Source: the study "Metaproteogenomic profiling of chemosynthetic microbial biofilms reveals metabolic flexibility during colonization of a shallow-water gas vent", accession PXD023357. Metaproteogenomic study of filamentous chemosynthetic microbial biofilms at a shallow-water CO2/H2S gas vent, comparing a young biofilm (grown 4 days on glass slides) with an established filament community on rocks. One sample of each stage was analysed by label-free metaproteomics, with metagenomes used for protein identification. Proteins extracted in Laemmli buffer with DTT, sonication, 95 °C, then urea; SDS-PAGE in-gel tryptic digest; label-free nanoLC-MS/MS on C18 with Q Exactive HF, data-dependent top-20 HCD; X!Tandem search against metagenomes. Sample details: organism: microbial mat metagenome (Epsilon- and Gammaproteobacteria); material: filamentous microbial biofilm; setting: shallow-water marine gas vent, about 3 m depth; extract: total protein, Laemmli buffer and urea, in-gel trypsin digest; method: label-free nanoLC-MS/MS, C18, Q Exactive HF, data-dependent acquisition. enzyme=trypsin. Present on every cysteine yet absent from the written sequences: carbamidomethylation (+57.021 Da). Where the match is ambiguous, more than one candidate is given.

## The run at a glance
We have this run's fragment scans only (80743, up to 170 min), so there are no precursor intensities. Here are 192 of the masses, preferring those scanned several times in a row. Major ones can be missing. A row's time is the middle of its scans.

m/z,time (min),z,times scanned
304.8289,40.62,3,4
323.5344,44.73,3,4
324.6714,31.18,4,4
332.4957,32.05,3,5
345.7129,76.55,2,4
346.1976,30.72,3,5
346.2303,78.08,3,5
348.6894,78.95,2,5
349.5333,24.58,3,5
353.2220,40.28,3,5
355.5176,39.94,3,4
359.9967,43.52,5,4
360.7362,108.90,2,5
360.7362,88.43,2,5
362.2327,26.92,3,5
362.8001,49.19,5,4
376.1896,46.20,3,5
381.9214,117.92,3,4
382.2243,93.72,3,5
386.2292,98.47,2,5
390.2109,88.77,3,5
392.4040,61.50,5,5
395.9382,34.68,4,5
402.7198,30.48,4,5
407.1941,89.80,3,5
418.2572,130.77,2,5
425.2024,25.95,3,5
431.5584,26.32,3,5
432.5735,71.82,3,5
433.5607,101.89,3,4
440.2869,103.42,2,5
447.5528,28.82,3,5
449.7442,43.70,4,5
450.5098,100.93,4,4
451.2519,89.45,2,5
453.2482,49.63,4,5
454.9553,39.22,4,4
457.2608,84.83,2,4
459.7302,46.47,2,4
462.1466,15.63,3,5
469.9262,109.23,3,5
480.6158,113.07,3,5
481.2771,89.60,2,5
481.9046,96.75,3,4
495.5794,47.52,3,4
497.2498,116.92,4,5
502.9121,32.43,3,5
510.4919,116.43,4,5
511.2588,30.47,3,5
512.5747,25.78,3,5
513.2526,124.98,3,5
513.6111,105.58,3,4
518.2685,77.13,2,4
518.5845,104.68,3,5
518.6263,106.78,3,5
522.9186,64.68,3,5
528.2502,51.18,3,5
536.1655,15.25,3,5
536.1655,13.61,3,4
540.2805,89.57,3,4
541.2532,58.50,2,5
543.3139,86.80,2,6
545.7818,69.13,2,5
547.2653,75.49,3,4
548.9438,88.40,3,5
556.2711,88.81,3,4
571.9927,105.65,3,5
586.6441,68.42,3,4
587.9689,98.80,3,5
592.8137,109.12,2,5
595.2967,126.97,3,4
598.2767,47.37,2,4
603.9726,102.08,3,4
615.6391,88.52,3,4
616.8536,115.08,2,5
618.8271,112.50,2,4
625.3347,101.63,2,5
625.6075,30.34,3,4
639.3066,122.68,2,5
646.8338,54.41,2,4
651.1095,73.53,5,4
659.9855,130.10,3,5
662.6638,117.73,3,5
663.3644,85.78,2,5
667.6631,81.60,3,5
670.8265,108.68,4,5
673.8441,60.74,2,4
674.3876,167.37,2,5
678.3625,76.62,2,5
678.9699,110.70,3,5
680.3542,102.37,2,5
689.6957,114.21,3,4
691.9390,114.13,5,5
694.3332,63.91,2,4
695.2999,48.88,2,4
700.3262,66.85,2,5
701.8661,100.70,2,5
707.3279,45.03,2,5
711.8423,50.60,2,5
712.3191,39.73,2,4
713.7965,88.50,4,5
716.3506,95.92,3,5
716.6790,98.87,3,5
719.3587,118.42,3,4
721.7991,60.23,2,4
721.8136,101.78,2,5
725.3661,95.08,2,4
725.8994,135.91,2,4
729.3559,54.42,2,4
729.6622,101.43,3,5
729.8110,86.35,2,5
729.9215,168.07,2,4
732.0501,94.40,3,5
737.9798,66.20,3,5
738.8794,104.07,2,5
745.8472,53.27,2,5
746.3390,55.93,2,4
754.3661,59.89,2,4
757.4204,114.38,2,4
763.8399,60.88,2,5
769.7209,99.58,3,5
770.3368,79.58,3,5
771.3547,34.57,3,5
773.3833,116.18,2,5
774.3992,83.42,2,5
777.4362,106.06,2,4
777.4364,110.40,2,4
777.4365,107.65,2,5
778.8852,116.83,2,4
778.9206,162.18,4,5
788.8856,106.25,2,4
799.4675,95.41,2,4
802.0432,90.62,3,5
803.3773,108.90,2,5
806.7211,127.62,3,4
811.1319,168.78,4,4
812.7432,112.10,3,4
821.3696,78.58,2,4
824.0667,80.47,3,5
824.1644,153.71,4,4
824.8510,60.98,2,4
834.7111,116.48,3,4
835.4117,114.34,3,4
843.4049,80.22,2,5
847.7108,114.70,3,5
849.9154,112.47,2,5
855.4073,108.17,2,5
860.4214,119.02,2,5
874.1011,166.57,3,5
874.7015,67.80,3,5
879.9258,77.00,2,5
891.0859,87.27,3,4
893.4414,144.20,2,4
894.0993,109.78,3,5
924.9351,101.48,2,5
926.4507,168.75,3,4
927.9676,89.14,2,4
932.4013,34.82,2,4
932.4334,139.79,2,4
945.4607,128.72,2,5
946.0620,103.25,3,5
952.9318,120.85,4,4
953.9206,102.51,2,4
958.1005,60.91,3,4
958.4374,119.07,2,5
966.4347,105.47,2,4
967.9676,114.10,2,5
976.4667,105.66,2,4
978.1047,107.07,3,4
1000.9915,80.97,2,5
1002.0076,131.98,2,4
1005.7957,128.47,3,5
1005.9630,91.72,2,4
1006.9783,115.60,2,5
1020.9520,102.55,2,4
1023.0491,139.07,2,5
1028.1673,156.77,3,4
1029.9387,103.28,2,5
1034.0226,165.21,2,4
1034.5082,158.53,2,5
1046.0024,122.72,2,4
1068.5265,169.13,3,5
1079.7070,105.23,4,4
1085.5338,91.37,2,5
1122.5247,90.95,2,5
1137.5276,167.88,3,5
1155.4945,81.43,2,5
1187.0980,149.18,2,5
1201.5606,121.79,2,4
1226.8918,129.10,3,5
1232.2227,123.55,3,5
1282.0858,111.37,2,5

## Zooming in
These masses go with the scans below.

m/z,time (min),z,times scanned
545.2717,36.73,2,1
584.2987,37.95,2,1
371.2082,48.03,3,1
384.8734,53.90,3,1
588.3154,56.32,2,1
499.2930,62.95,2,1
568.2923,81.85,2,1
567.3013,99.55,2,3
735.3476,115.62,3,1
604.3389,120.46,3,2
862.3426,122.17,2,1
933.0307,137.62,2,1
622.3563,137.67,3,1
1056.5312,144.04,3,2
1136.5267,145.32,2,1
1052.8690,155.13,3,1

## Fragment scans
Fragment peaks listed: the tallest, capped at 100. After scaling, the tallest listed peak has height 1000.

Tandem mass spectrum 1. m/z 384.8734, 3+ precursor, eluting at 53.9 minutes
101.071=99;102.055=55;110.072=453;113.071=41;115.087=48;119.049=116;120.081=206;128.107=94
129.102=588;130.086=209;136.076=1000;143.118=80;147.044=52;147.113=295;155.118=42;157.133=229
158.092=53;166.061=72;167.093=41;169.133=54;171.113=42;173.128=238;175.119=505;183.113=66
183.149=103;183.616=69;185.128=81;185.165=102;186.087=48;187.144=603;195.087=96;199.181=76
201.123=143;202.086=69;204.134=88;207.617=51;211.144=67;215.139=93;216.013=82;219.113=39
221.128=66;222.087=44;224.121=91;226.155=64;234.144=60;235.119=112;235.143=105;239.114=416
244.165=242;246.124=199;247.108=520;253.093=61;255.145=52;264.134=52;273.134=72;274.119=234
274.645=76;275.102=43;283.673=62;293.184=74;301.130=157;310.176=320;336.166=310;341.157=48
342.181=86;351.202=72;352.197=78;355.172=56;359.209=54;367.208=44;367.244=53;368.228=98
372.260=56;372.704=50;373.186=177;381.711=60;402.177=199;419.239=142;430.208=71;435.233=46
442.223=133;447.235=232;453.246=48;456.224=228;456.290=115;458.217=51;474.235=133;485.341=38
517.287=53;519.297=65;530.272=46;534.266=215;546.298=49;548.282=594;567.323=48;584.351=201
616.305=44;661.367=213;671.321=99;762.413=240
Annotated peaks: y1 = 147.113; y2 = 310.176; y3 = 447.235; y3^2+ = 224.121; y4 = 548.282; y4^2+ = 274.645; y5 = 661.367; y6 = 762.413; y6^2+ = 381.711; y1-18 = 129.102; y1-17 = 130.086; y3-17 = 430.208; y4-18 = 530.272; y6-18^2+ = 372.704; b2-18 = 274.119; b2-17 = 275.102; b3-18 = 373.186; b4-18 = 474.235; a1 = 101.071; a2 = 264.134; ITH internal = 352.197; THY internal = 402.177; TITH internal = 453.246; imm H = 110.072; imm Y = 136.076
Proposed peptide: QYVTITHYK
Match confidence: 99%

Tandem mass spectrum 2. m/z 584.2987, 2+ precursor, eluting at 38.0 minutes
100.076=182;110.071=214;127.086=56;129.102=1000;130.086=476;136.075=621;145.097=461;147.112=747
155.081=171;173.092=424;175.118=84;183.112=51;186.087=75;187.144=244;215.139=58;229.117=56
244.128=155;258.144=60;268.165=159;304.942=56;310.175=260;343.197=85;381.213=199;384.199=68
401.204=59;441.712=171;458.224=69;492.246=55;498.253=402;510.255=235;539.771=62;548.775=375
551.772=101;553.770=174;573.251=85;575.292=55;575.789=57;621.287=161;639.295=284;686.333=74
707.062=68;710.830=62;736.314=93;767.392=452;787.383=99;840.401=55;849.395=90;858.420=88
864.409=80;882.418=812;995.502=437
Annotated peaks: y1 = 147.112; y2 = 310.175; y3 = 381.213; y4 = 510.255; y5 = 639.295; y6 = 767.392; y6^2+ = 384.199; y7 = 882.418; y7^2+ = 441.712; y8 = 995.502; y8^2+ = 498.253; y9^2+ = 548.775; b2 = 173.092; b4 = 401.204; b7 = 787.383; b8 = 858.420; y1-18 = 129.102; y1-17 = 130.086; y4-18 = 492.246; y5-18 = 621.287; y7-18 = 864.409; y9-18^2+ = 539.771; b2-18 = 155.081; b3-18 = 268.165; b8-18 = 840.401; a2 = 145.097; parent-18^2+ = 575.292; parent-17^2+ = 575.789; TL-28 internal = 187.144; TL internal = 215.139; LD internal = 229.117; DK internal = 244.128; KE internal = 258.144; KEEA internal = 458.224; imm Y = 136.075
Proposed peptide: ATLDKEEAYK
Match confidence: 99%

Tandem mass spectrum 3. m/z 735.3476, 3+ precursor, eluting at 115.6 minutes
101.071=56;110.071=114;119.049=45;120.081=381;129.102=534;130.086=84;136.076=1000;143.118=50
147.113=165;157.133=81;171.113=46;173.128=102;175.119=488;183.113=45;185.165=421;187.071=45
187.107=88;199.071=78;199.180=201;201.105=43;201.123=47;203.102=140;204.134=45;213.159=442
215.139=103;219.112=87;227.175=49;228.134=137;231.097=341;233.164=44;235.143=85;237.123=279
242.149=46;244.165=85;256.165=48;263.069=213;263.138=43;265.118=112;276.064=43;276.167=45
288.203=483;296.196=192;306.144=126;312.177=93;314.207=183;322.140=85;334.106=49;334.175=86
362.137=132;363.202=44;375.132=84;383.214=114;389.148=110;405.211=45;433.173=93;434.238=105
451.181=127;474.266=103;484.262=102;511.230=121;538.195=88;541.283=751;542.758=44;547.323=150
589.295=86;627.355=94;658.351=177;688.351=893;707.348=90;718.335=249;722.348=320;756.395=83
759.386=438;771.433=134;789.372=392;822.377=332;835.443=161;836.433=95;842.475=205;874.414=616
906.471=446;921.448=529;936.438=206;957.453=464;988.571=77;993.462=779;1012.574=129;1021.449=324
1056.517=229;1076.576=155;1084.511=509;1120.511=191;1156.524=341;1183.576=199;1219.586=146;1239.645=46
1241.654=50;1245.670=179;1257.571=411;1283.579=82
Annotated peaks: y1 = 175.119; y2 = 312.177; y3 = 383.214; y4 = 484.262; y5 = 541.283; y6 = 688.351; y7 = 759.386; y8 = 874.414; y9 = 1021.449; y9^2+ = 511.230; y10 = 1120.511; b3 = 363.202; b4 = 434.238; b5 = 547.323; b6 = 707.348; b7 = 822.377; y9-64 = 957.453; y10-64 = 1056.517; AAL internal = 256.165; YAA internal = 306.144; M(ox)DA internal = 334.106; VM(ox)D internal = 362.137; LCD internal = 389.148; VM(ox)DA internal = 433.173; imm H = 110.071; imm F = 120.081; imm Y = 136.076
Proposed peptide: KYAALCDIFVM(ox)DAFGTAHR isolated at M+2
Match confidence: 90%

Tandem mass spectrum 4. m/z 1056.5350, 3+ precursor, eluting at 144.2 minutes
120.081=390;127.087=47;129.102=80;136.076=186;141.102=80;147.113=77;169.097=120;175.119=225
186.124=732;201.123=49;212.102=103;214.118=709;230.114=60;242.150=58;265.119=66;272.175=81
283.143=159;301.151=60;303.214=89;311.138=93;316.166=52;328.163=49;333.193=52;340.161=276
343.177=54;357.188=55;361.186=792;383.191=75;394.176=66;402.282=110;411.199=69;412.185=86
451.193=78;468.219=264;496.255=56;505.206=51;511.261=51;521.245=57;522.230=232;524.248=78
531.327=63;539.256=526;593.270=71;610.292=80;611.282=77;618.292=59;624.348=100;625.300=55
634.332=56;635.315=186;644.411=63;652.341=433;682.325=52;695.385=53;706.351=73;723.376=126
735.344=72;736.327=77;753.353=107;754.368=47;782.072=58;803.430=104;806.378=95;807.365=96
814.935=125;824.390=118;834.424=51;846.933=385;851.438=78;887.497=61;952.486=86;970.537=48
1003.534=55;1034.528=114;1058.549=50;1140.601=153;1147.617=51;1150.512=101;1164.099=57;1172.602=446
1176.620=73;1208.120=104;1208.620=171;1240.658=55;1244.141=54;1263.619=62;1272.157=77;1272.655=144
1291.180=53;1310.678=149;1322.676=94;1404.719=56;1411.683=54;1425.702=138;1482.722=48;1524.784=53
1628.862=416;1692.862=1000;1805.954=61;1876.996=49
Annotated peaks: -
Proposed peptide: not identified

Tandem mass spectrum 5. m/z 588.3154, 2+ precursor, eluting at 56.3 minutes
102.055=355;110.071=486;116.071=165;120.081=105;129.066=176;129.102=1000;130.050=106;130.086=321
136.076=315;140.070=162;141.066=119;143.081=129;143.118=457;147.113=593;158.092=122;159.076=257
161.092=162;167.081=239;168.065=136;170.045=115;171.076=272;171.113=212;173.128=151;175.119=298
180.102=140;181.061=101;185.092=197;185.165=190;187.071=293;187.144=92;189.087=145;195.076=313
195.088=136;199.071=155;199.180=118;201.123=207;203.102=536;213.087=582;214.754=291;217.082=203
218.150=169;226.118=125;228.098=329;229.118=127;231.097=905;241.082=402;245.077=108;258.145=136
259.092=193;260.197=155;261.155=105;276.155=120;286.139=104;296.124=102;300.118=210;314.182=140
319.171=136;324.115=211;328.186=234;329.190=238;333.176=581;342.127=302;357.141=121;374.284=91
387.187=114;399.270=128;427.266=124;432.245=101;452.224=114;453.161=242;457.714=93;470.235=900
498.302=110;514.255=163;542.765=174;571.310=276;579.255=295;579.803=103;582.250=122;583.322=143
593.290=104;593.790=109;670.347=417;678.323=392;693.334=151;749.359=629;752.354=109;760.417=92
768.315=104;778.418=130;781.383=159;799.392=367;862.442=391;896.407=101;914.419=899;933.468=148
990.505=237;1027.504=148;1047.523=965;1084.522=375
Annotated peaks: y1 = 175.119; y3 = 319.171; y5 = 579.255; y6 = 678.323; y7 = 749.359; y8 = 862.442; y10 = 990.505; y11 = 1047.523; b4 = 314.182; b5 = 427.266; b6 = 498.302; y1-17 = 158.092; b3-17 = 226.118; a5 = 399.270; parent-17^2+ = 579.803; imm E = 102.055
Proposed peptide: KGGALAVMESGR
Match confidence: 99%

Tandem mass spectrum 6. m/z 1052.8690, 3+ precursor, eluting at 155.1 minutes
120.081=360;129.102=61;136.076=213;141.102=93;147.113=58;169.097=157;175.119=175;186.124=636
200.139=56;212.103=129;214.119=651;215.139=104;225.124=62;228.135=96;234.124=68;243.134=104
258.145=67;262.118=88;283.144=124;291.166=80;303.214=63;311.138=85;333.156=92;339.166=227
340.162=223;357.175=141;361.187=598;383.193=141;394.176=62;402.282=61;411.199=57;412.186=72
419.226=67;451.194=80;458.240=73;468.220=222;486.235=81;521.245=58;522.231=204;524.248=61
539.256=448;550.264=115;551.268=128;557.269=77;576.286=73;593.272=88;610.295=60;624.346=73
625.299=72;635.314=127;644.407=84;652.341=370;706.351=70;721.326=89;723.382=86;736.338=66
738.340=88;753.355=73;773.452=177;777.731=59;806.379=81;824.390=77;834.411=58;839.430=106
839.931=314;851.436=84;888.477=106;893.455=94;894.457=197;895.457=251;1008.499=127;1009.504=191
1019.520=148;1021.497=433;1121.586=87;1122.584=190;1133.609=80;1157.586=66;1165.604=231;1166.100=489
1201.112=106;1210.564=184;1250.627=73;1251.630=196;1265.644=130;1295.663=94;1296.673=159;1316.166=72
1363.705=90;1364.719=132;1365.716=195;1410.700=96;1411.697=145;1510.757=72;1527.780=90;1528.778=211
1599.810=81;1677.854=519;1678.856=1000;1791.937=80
Annotated peaks: y1 = 175.119; y2 = 303.214; y3 = 402.282; y5 = 644.407; y9 = 1133.609; y10 = 1296.673; y11 = 1411.697; y11^2+ = 706.351; y12 = 1510.757; y14 = 1678.856; y14^2+ = 839.931; y15 = 1791.937; y20^2+ = 1165.604; y21^2+ = 1201.112; b2 = 214.119; b3 = 361.187; b4 = 524.248; b5 = 625.299; b7 = 753.355; b8 = 824.390; b7-17 = 736.338; b8-18 = 806.379; a2 = 186.124; PNQ internal = 340.162; PAVD internal = 383.193; FYT-18 internal = 394.176; APNQ internal = 411.199; FYT internal = 412.186; PNQQ internal = 468.220; PNQQA internal = 539.256; PNQQAI internal = 652.341; imm F = 120.081; imm Y = 136.076; y20^2+ 13C = 1166.100
Proposed peptide: NVFYTGAAPNQQAIPAVDYLM(ox)NDLEVKR isolated at M+3
Match confidence: 80%
Lower-ranked matches: NVFYTGAAPN(deam)QQAIPAVDYLM(ox)NDLEVKR isolated at M+2 (10%)
The extra dalton could be deamidation or an isotope peak.

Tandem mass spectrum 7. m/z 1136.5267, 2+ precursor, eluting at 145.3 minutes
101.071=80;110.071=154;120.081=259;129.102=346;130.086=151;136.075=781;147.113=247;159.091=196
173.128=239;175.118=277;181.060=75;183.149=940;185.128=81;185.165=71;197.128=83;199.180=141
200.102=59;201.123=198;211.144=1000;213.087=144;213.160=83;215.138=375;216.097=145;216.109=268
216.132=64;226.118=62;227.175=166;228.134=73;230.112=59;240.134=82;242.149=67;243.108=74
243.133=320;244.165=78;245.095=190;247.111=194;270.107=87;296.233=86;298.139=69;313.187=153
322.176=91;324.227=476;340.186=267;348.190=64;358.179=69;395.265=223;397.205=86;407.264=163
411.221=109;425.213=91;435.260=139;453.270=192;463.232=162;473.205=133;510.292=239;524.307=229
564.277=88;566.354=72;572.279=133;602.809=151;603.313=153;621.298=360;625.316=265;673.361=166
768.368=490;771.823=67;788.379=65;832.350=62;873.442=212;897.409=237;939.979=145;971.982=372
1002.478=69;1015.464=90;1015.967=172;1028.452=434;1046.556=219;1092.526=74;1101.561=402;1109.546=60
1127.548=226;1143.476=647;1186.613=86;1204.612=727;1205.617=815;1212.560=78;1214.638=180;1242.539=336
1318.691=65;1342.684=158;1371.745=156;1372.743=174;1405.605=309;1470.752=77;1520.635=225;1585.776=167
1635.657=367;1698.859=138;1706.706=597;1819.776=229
Annotated peaks: y1 = 147.113; y4 = 463.232; y5 = 564.277; y6 = 621.298; y7 = 768.368; y10 = 1143.476; y11 = 1242.539; y12 = 1405.605; y13 = 1520.635; y14 = 1635.657; y15 = 1706.706; y16 = 1819.776; y18^2+ = 1015.464; b2 = 243.133; b3 = 340.186; b4 = 453.270; b5 = 566.354; y1-18 = 129.102; y1-17 = 130.086; b3-18 = 322.176; b4-18 = 435.260; a2 = 215.138; GTG internal = 216.097; IPI internal = 324.227; PIIA internal = 395.265; PIIAD internal = 510.292; PIIADD internal = 625.316; imm F = 120.081; imm Y = 136.075; y18^2+ 13C = 1015.967
Proposed peptide: EIPIIADDYVEMDFGTGCVK
Match confidence: 99%

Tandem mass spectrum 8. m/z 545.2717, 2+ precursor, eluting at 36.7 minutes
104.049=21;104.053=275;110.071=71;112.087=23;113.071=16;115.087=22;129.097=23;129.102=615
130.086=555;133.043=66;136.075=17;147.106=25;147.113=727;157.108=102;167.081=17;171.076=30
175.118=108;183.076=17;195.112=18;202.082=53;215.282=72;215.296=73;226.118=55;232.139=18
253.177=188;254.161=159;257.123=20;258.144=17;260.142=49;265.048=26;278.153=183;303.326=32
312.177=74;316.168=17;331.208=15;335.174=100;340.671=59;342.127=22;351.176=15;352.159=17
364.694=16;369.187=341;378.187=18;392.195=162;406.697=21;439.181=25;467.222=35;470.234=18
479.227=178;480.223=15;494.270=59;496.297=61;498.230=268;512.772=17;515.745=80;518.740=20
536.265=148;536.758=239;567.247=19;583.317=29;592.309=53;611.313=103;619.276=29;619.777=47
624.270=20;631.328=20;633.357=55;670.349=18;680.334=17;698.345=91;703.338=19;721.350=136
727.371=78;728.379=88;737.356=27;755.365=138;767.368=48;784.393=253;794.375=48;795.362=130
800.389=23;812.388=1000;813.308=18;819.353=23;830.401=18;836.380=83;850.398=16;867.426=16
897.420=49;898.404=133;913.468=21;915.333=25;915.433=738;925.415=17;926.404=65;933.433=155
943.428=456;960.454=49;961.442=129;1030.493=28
Annotated peaks: y1 = 147.113; y2 = 278.153; y3 = 335.174; y4 = 392.195; y5 = 479.227; y6 = 592.309; y7 = 721.350; y8 = 836.380; y9 = 933.433; y9^2+ = 467.222; b2 = 254.161; b3 = 369.187; b4 = 498.230; b5 = 611.313; b6 = 698.345; b7 = 755.365; b7^2+ = 378.187; b8 = 812.388; b8^2+ = 406.697; b9 = 943.428; y1-18 = 129.102; y1-17 = 130.086; y2-18 = 260.142; y7-18 = 703.338; y8-17 = 819.353; b3-18 = 351.176; b3-17 = 352.159; b4-18 = 480.223; b6-18 = 680.334; b6-18^2+ = 340.671; b7-18 = 737.356; b8-18 = 794.375; b8-17 = 795.362; b9-18 = 925.415; b9-17 = 926.404; a4 = 470.234; a5 = 583.317; a6 = 670.349; a7 = 727.371; a8 = 784.393; a9 = 915.433; parent-18^2+ = 536.265; parent-17^2+ = 536.758; SGG internal = 202.082; ISG internal = 258.144; PDE internal = 342.127; imm M = 104.053; imm R-17 = 112.087
Proposed peptide: RPDEISGGMK
Match confidence: 99%

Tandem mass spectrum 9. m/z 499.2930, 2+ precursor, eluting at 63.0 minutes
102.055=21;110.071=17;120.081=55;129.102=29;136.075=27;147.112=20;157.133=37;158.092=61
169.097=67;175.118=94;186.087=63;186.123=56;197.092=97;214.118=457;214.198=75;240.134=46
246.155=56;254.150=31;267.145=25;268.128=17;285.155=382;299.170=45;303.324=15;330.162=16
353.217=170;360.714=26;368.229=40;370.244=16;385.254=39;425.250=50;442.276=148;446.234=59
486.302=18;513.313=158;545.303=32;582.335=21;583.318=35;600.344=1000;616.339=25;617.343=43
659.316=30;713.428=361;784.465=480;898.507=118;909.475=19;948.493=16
Annotated peaks: y1 = 175.118; y3 = 385.254; y4 = 442.276; y5 = 513.313; y6 = 600.344; y7 = 713.428; y8 = 784.465; y9 = 898.507; b2 = 214.118; b3 = 285.155; y1-17 = 158.092; y3-17 = 368.229; y4-17 = 425.250; y6-18 = 582.335; y6-17 = 583.318; b2-17 = 197.092; b3-18 = 267.145; b3-17 = 268.128; a2 = 186.123; NA internal = 186.087; NAL internal = 299.170
Proposed peptide: VNALSAGPIR
Match confidence: 50%
Lower-ranked matches: VNAISAGPIR (50%)
I/L variants: identical fragment masses.

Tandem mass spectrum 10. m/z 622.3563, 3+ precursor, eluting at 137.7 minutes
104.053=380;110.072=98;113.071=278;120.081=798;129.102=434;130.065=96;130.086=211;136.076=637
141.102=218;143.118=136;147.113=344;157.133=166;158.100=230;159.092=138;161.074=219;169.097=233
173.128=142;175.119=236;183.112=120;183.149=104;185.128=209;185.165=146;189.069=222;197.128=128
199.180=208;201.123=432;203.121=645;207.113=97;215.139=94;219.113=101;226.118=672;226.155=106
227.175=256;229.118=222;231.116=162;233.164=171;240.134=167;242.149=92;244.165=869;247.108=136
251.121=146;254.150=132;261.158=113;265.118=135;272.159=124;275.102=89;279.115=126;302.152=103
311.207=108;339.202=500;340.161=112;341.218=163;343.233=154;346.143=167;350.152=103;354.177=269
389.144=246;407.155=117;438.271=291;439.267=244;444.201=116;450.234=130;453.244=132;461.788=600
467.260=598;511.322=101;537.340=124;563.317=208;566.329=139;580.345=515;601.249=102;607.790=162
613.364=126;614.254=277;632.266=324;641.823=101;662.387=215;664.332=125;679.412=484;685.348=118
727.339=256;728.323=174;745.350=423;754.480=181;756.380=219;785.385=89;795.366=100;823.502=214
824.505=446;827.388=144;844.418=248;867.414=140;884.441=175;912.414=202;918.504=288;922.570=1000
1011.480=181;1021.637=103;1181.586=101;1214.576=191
Annotated peaks: y1 = 147.113; y2 = 244.165; y3 = 343.233; y7 = 754.480; y9 = 922.570; y9^2+ = 461.788; y10 = 1021.637; y10^2+ = 511.322; b3 = 407.155; b5 = 632.266; b6 = 745.350; b7 = 844.418; y1-18 = 129.102; y1-17 = 130.086; y2-18 = 226.155; b2-18 = 275.102; b3-18 = 389.144; b5-18 = 614.254; b6-18 = 727.339; b6-17 = 728.323; b7-17 = 827.388; a2 = 265.118; PAA internal = 240.134; PQI internal = 339.202; NPQ internal = 340.161; QIV internal = 341.218; PAAN internal = 354.177; PQIV internal = 438.271; NPQI internal = 453.244; PAANI internal = 467.260; PQIVV internal = 537.340; PAANII internal = 580.345; imm Y = 136.076
Proposed peptide: EYNPQIVVPAANIIVPK
Match confidence: 99%

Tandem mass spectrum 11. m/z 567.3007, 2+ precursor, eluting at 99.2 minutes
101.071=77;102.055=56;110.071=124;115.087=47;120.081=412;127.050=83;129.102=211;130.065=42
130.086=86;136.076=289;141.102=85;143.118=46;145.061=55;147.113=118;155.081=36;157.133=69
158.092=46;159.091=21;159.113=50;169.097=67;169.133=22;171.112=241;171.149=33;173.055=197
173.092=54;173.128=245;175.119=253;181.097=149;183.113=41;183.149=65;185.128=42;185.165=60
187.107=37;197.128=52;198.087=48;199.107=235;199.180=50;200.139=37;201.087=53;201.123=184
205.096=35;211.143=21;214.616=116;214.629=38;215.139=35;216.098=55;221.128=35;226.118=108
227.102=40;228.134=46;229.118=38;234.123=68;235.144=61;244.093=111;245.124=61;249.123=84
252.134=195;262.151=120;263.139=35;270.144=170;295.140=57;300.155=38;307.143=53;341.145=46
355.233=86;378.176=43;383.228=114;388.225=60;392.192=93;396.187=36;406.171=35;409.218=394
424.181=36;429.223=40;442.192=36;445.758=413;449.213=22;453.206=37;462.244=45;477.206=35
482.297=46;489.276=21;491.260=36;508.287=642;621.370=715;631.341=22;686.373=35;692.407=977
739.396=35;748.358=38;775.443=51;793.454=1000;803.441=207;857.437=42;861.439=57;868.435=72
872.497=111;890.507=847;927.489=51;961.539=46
Annotated peaks: y1 = 175.119; y2 = 262.151; y3 = 409.218; y4 = 508.287; y5 = 621.370; y6 = 692.407; y7 = 793.454; y8 = 890.507; y8^2+ = 445.758; y9 = 961.539; b2 = 173.055; b3 = 244.093; b4 = 341.145; b5 = 442.192; y1-17 = 158.092; y2-17 = 245.124; y3-17 = 392.192; y4-17 = 491.260; y7-18 = 775.443; y7-18^2+ = 388.225; y8-18 = 872.497; b5-18 = 424.181; a2 = 145.061; a3 = 216.098; AP-28 internal = 141.102; TA-18 internal = 155.081; AL-28 internal = 157.133; AP internal = 169.097; PT-28 internal = 171.112; TA internal = 173.092; PT-18 internal = 181.097; AL internal = 185.128; PT internal = 199.107; APT-18 internal = 252.134; APT internal = 270.144; PTAL internal = 383.228; PTALV internal = 482.297; imm F = 120.081
Proposed peptide: GDAPTALVFSR
Match confidence: 99%

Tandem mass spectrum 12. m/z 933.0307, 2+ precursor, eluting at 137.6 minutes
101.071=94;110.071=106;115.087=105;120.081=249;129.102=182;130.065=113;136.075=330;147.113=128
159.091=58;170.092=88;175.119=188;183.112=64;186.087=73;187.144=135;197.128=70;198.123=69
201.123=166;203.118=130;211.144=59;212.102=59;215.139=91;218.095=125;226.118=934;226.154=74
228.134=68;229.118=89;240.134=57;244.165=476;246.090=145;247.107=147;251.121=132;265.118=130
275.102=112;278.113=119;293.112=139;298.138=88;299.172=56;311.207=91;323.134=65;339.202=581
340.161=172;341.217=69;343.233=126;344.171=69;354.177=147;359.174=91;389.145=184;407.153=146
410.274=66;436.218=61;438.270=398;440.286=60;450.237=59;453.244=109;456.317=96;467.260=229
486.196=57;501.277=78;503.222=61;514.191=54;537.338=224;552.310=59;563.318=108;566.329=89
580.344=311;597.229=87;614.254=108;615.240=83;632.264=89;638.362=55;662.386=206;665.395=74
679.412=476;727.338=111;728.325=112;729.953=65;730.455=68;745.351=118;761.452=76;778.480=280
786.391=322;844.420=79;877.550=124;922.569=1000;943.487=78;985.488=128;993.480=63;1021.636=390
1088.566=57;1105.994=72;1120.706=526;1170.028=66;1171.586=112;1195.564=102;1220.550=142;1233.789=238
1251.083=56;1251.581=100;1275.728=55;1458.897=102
Same neutral mass as scan 10, at another charge and at about the same time. Shared peaks include scan 10's b5, b6, b7, y1, y2, y3, y9 and y10.
Annotated peaks: y1 = 147.113; y2 = 244.165; y3 = 343.233; y4 = 456.317; y9 = 922.569; y10 = 1021.636; y11 = 1120.706; y12 = 1233.789; y14 = 1458.897; y14^2+ = 729.953; b2 = 293.112; b3 = 407.153; b5 = 632.264; b6 = 745.351; b7 = 844.420; b8 = 943.487; y1-18 = 129.102; y2-18 = 226.154; b2-18 = 275.102; b3-18 = 389.145; b4-18 = 486.196; b5-18 = 614.254; b5-17 = 615.240; b6-18 = 727.338; b6-17 = 728.325; a2 = 265.118; PAA internal = 240.134; ANI internal = 299.172; PQI internal = 339.202; NPQ internal = 340.161; QIV internal = 341.217; PAAN internal = 354.177; PQIV internal = 438.270; QIVV internal = 440.286; NPQI internal = 453.244; PAANI internal = 467.260; YNPQ internal = 503.222; PQIVV internal = 537.338; PAANII internal = 580.344; imm Q = 101.071; imm Y = 136.075; y14^2+ 13C = 730.455
Proposed peptide: EYNPQIVVPAANIIVPK
Match confidence: 99%

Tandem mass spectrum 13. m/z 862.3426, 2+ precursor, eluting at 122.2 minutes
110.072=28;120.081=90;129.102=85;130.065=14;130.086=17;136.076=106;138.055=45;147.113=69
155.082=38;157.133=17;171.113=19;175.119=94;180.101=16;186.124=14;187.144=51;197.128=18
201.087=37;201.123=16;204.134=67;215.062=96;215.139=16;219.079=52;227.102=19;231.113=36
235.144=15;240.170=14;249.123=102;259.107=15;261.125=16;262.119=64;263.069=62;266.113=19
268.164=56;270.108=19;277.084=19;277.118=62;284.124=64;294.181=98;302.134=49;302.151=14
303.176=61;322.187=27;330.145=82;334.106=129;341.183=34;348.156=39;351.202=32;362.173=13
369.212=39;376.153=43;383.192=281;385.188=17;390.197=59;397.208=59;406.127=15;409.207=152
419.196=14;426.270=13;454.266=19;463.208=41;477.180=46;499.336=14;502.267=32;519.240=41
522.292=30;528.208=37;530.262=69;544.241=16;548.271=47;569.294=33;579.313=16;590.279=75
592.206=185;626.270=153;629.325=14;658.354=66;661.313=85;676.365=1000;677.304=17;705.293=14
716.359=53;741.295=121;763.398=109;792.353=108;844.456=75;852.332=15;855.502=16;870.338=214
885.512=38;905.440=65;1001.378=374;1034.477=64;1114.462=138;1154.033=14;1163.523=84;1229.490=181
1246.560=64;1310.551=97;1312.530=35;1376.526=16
Annotated peaks: y1 = 175.119; y3 = 303.176; y4 = 463.208; y5 = 626.270; y6 = 741.295; y7 = 870.338; y8 = 1001.378; y9 = 1114.462; y10 = 1229.490; y11 = 1376.526; b2 = 277.118; b3 = 348.156; y7-18 = 852.332; y11-64 = 1312.530; b2-18 = 259.107; b3-18 = 330.145; b4-18 = 477.180; b5-18 = 592.206; b6-18 = 705.293; a2 = 249.123; AM(ox)D internal = 334.106; M(ox)DL internal = 376.153; imm F = 120.081; imm Y = 136.076
Proposed peptide: EFAM(ox)DLMEDYCGAR
Match confidence: 99%

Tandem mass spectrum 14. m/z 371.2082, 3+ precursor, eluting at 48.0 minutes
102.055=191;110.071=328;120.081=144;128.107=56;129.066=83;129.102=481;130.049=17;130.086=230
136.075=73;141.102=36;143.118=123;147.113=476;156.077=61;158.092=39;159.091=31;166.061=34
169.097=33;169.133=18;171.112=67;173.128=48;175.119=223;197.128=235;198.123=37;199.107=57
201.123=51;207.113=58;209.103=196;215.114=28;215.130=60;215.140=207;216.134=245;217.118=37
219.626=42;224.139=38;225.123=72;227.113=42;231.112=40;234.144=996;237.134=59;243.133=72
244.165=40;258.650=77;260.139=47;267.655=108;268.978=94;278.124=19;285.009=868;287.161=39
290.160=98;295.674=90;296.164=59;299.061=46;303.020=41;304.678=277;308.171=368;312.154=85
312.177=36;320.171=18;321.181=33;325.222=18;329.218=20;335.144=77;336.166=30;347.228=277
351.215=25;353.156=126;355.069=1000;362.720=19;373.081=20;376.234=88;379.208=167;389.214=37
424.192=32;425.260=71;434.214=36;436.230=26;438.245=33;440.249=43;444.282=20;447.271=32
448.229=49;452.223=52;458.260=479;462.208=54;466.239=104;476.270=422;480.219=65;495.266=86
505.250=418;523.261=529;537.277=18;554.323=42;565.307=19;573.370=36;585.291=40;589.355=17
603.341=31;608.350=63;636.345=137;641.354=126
Annotated peaks: -
Proposed peptide: unknown

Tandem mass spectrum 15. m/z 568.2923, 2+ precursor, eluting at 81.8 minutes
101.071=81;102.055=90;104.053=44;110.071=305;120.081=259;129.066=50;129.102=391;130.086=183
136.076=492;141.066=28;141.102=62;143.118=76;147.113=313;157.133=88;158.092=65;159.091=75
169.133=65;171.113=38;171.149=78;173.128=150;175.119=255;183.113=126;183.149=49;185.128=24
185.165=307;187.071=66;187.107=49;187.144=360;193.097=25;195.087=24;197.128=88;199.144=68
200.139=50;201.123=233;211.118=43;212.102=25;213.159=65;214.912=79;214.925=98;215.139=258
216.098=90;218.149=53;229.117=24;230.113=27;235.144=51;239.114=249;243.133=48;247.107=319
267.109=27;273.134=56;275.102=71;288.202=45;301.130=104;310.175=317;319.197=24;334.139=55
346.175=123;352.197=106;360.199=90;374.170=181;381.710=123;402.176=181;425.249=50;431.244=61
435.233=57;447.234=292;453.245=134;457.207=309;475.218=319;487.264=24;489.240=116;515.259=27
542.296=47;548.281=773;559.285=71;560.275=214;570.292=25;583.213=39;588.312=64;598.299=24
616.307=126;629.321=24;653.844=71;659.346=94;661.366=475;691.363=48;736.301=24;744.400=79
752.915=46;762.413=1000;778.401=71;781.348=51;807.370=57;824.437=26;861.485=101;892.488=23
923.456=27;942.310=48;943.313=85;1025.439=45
Compared with scan 1, this peptide measures about 17.03 Da lighter. Recurring here: that scan's y1, y2, y3, y4, y5, y6 and y6^2+.
Annotated peaks: y1 = 147.113; y2 = 310.175; y3 = 447.234; y4 = 548.281; y5 = 661.366; y6 = 762.413; y6^2+ = 381.710; y7 = 861.485; y7^2+ = 431.244; b2 = 275.102; b3 = 374.170; b4 = 475.218; y1-18 = 129.102; y1-17 = 130.086; y6-18 = 744.400; b4-18 = 457.207; b5-18 = 570.292; a2 = 247.107; a3 = 346.175; parent-18^2+ = 559.285; VT-28 internal = 173.128; VT-18 internal = 183.113; TI-28 internal = 187.144; TI-18 internal = 197.128; VT internal = 201.123; TH-28 internal = 211.118; TI internal = 215.139; TH internal = 239.114; HY-28 internal = 273.134; HY internal = 301.130; ITH internal = 352.197; THY internal = 402.176; TITH internal = 453.245; ITHY internal = 515.259; imm Q = 101.071; imm H = 110.071; imm Y = 136.076
Proposed peptide: (pyro)-QYVTITHYK
Match confidence: 99%

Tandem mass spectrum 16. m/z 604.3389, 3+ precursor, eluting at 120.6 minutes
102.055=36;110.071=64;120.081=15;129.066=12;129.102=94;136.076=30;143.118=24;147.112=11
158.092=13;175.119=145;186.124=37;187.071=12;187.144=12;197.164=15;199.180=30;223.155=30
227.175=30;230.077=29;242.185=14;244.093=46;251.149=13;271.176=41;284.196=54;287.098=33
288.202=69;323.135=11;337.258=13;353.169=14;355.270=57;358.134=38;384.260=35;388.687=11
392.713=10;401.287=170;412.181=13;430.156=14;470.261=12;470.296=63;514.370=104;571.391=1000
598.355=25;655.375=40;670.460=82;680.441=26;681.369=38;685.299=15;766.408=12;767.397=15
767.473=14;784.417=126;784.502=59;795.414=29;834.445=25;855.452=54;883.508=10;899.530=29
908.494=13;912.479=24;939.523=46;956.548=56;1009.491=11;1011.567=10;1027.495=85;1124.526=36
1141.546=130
Annotated peaks: y1 = 175.119; y2 = 288.202; y3 = 401.287; y4 = 514.370; y5 = 571.391; y6 = 670.460; y7 = 784.502; y8 = 899.530; y9 = 956.548; b2 = 242.185; b3 = 355.270; b4 = 470.296; b5 = 598.355; b6 = 655.375; b7 = 784.417; b7^2+ = 392.713; b8 = 855.452; b9 = 912.479; b10 = 1027.495; b11 = 1141.546; y1-17 = 158.092; y2-17 = 271.176; y3-17 = 384.260; y7-17 = 767.473; y9-17 = 939.523; y9-17^2+ = 470.261; b3-18 = 337.258; b7-18 = 766.408; b7-17 = 767.397; b10-18 = 1009.491; b11-17 = 1124.526; AG internal = 129.066; GE internal = 187.071; LL-28 internal = 199.180; LL internal = 227.175; DN internal = 230.077; DQ internal = 244.093; GIL internal = 284.196; GDN internal = 287.098; AGDN internal = 358.134; DQGE internal = 430.156; imm E = 102.055
Proposed peptide: KLLDQGEAGDNVGILLR
Match confidence: 90%

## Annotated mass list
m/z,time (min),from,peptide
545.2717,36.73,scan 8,RPDEISGGMK
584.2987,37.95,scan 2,ATLDKEEAYK
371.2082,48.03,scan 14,unlabelled
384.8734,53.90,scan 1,QYVTITHYK
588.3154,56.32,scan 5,KGGALAVMESGR
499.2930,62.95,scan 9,VNALSAGPIR (I or L uncertain)
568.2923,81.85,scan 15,(pyro)-QYVTITHYK
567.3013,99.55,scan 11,GDAPTALVFSR
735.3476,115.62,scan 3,KYAALCDIFVM(ox)DAFGTAHR isolated at M+2
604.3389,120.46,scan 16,KLLDQGEAGDNVGILLR
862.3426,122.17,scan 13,EFAM(ox)DLMEDYCGAR
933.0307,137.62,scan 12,EYNPQIVVPAANIIVPK
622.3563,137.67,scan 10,EYNPQIVVPAANIIVPK
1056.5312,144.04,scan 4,unlabelled
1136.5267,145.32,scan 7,EIPIIADDYVEMDFGTGCVK
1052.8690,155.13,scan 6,NVFYTGAAPNQQAIPAVDYLM(ox)NDLEVKR isolated at M+3 (uncertain)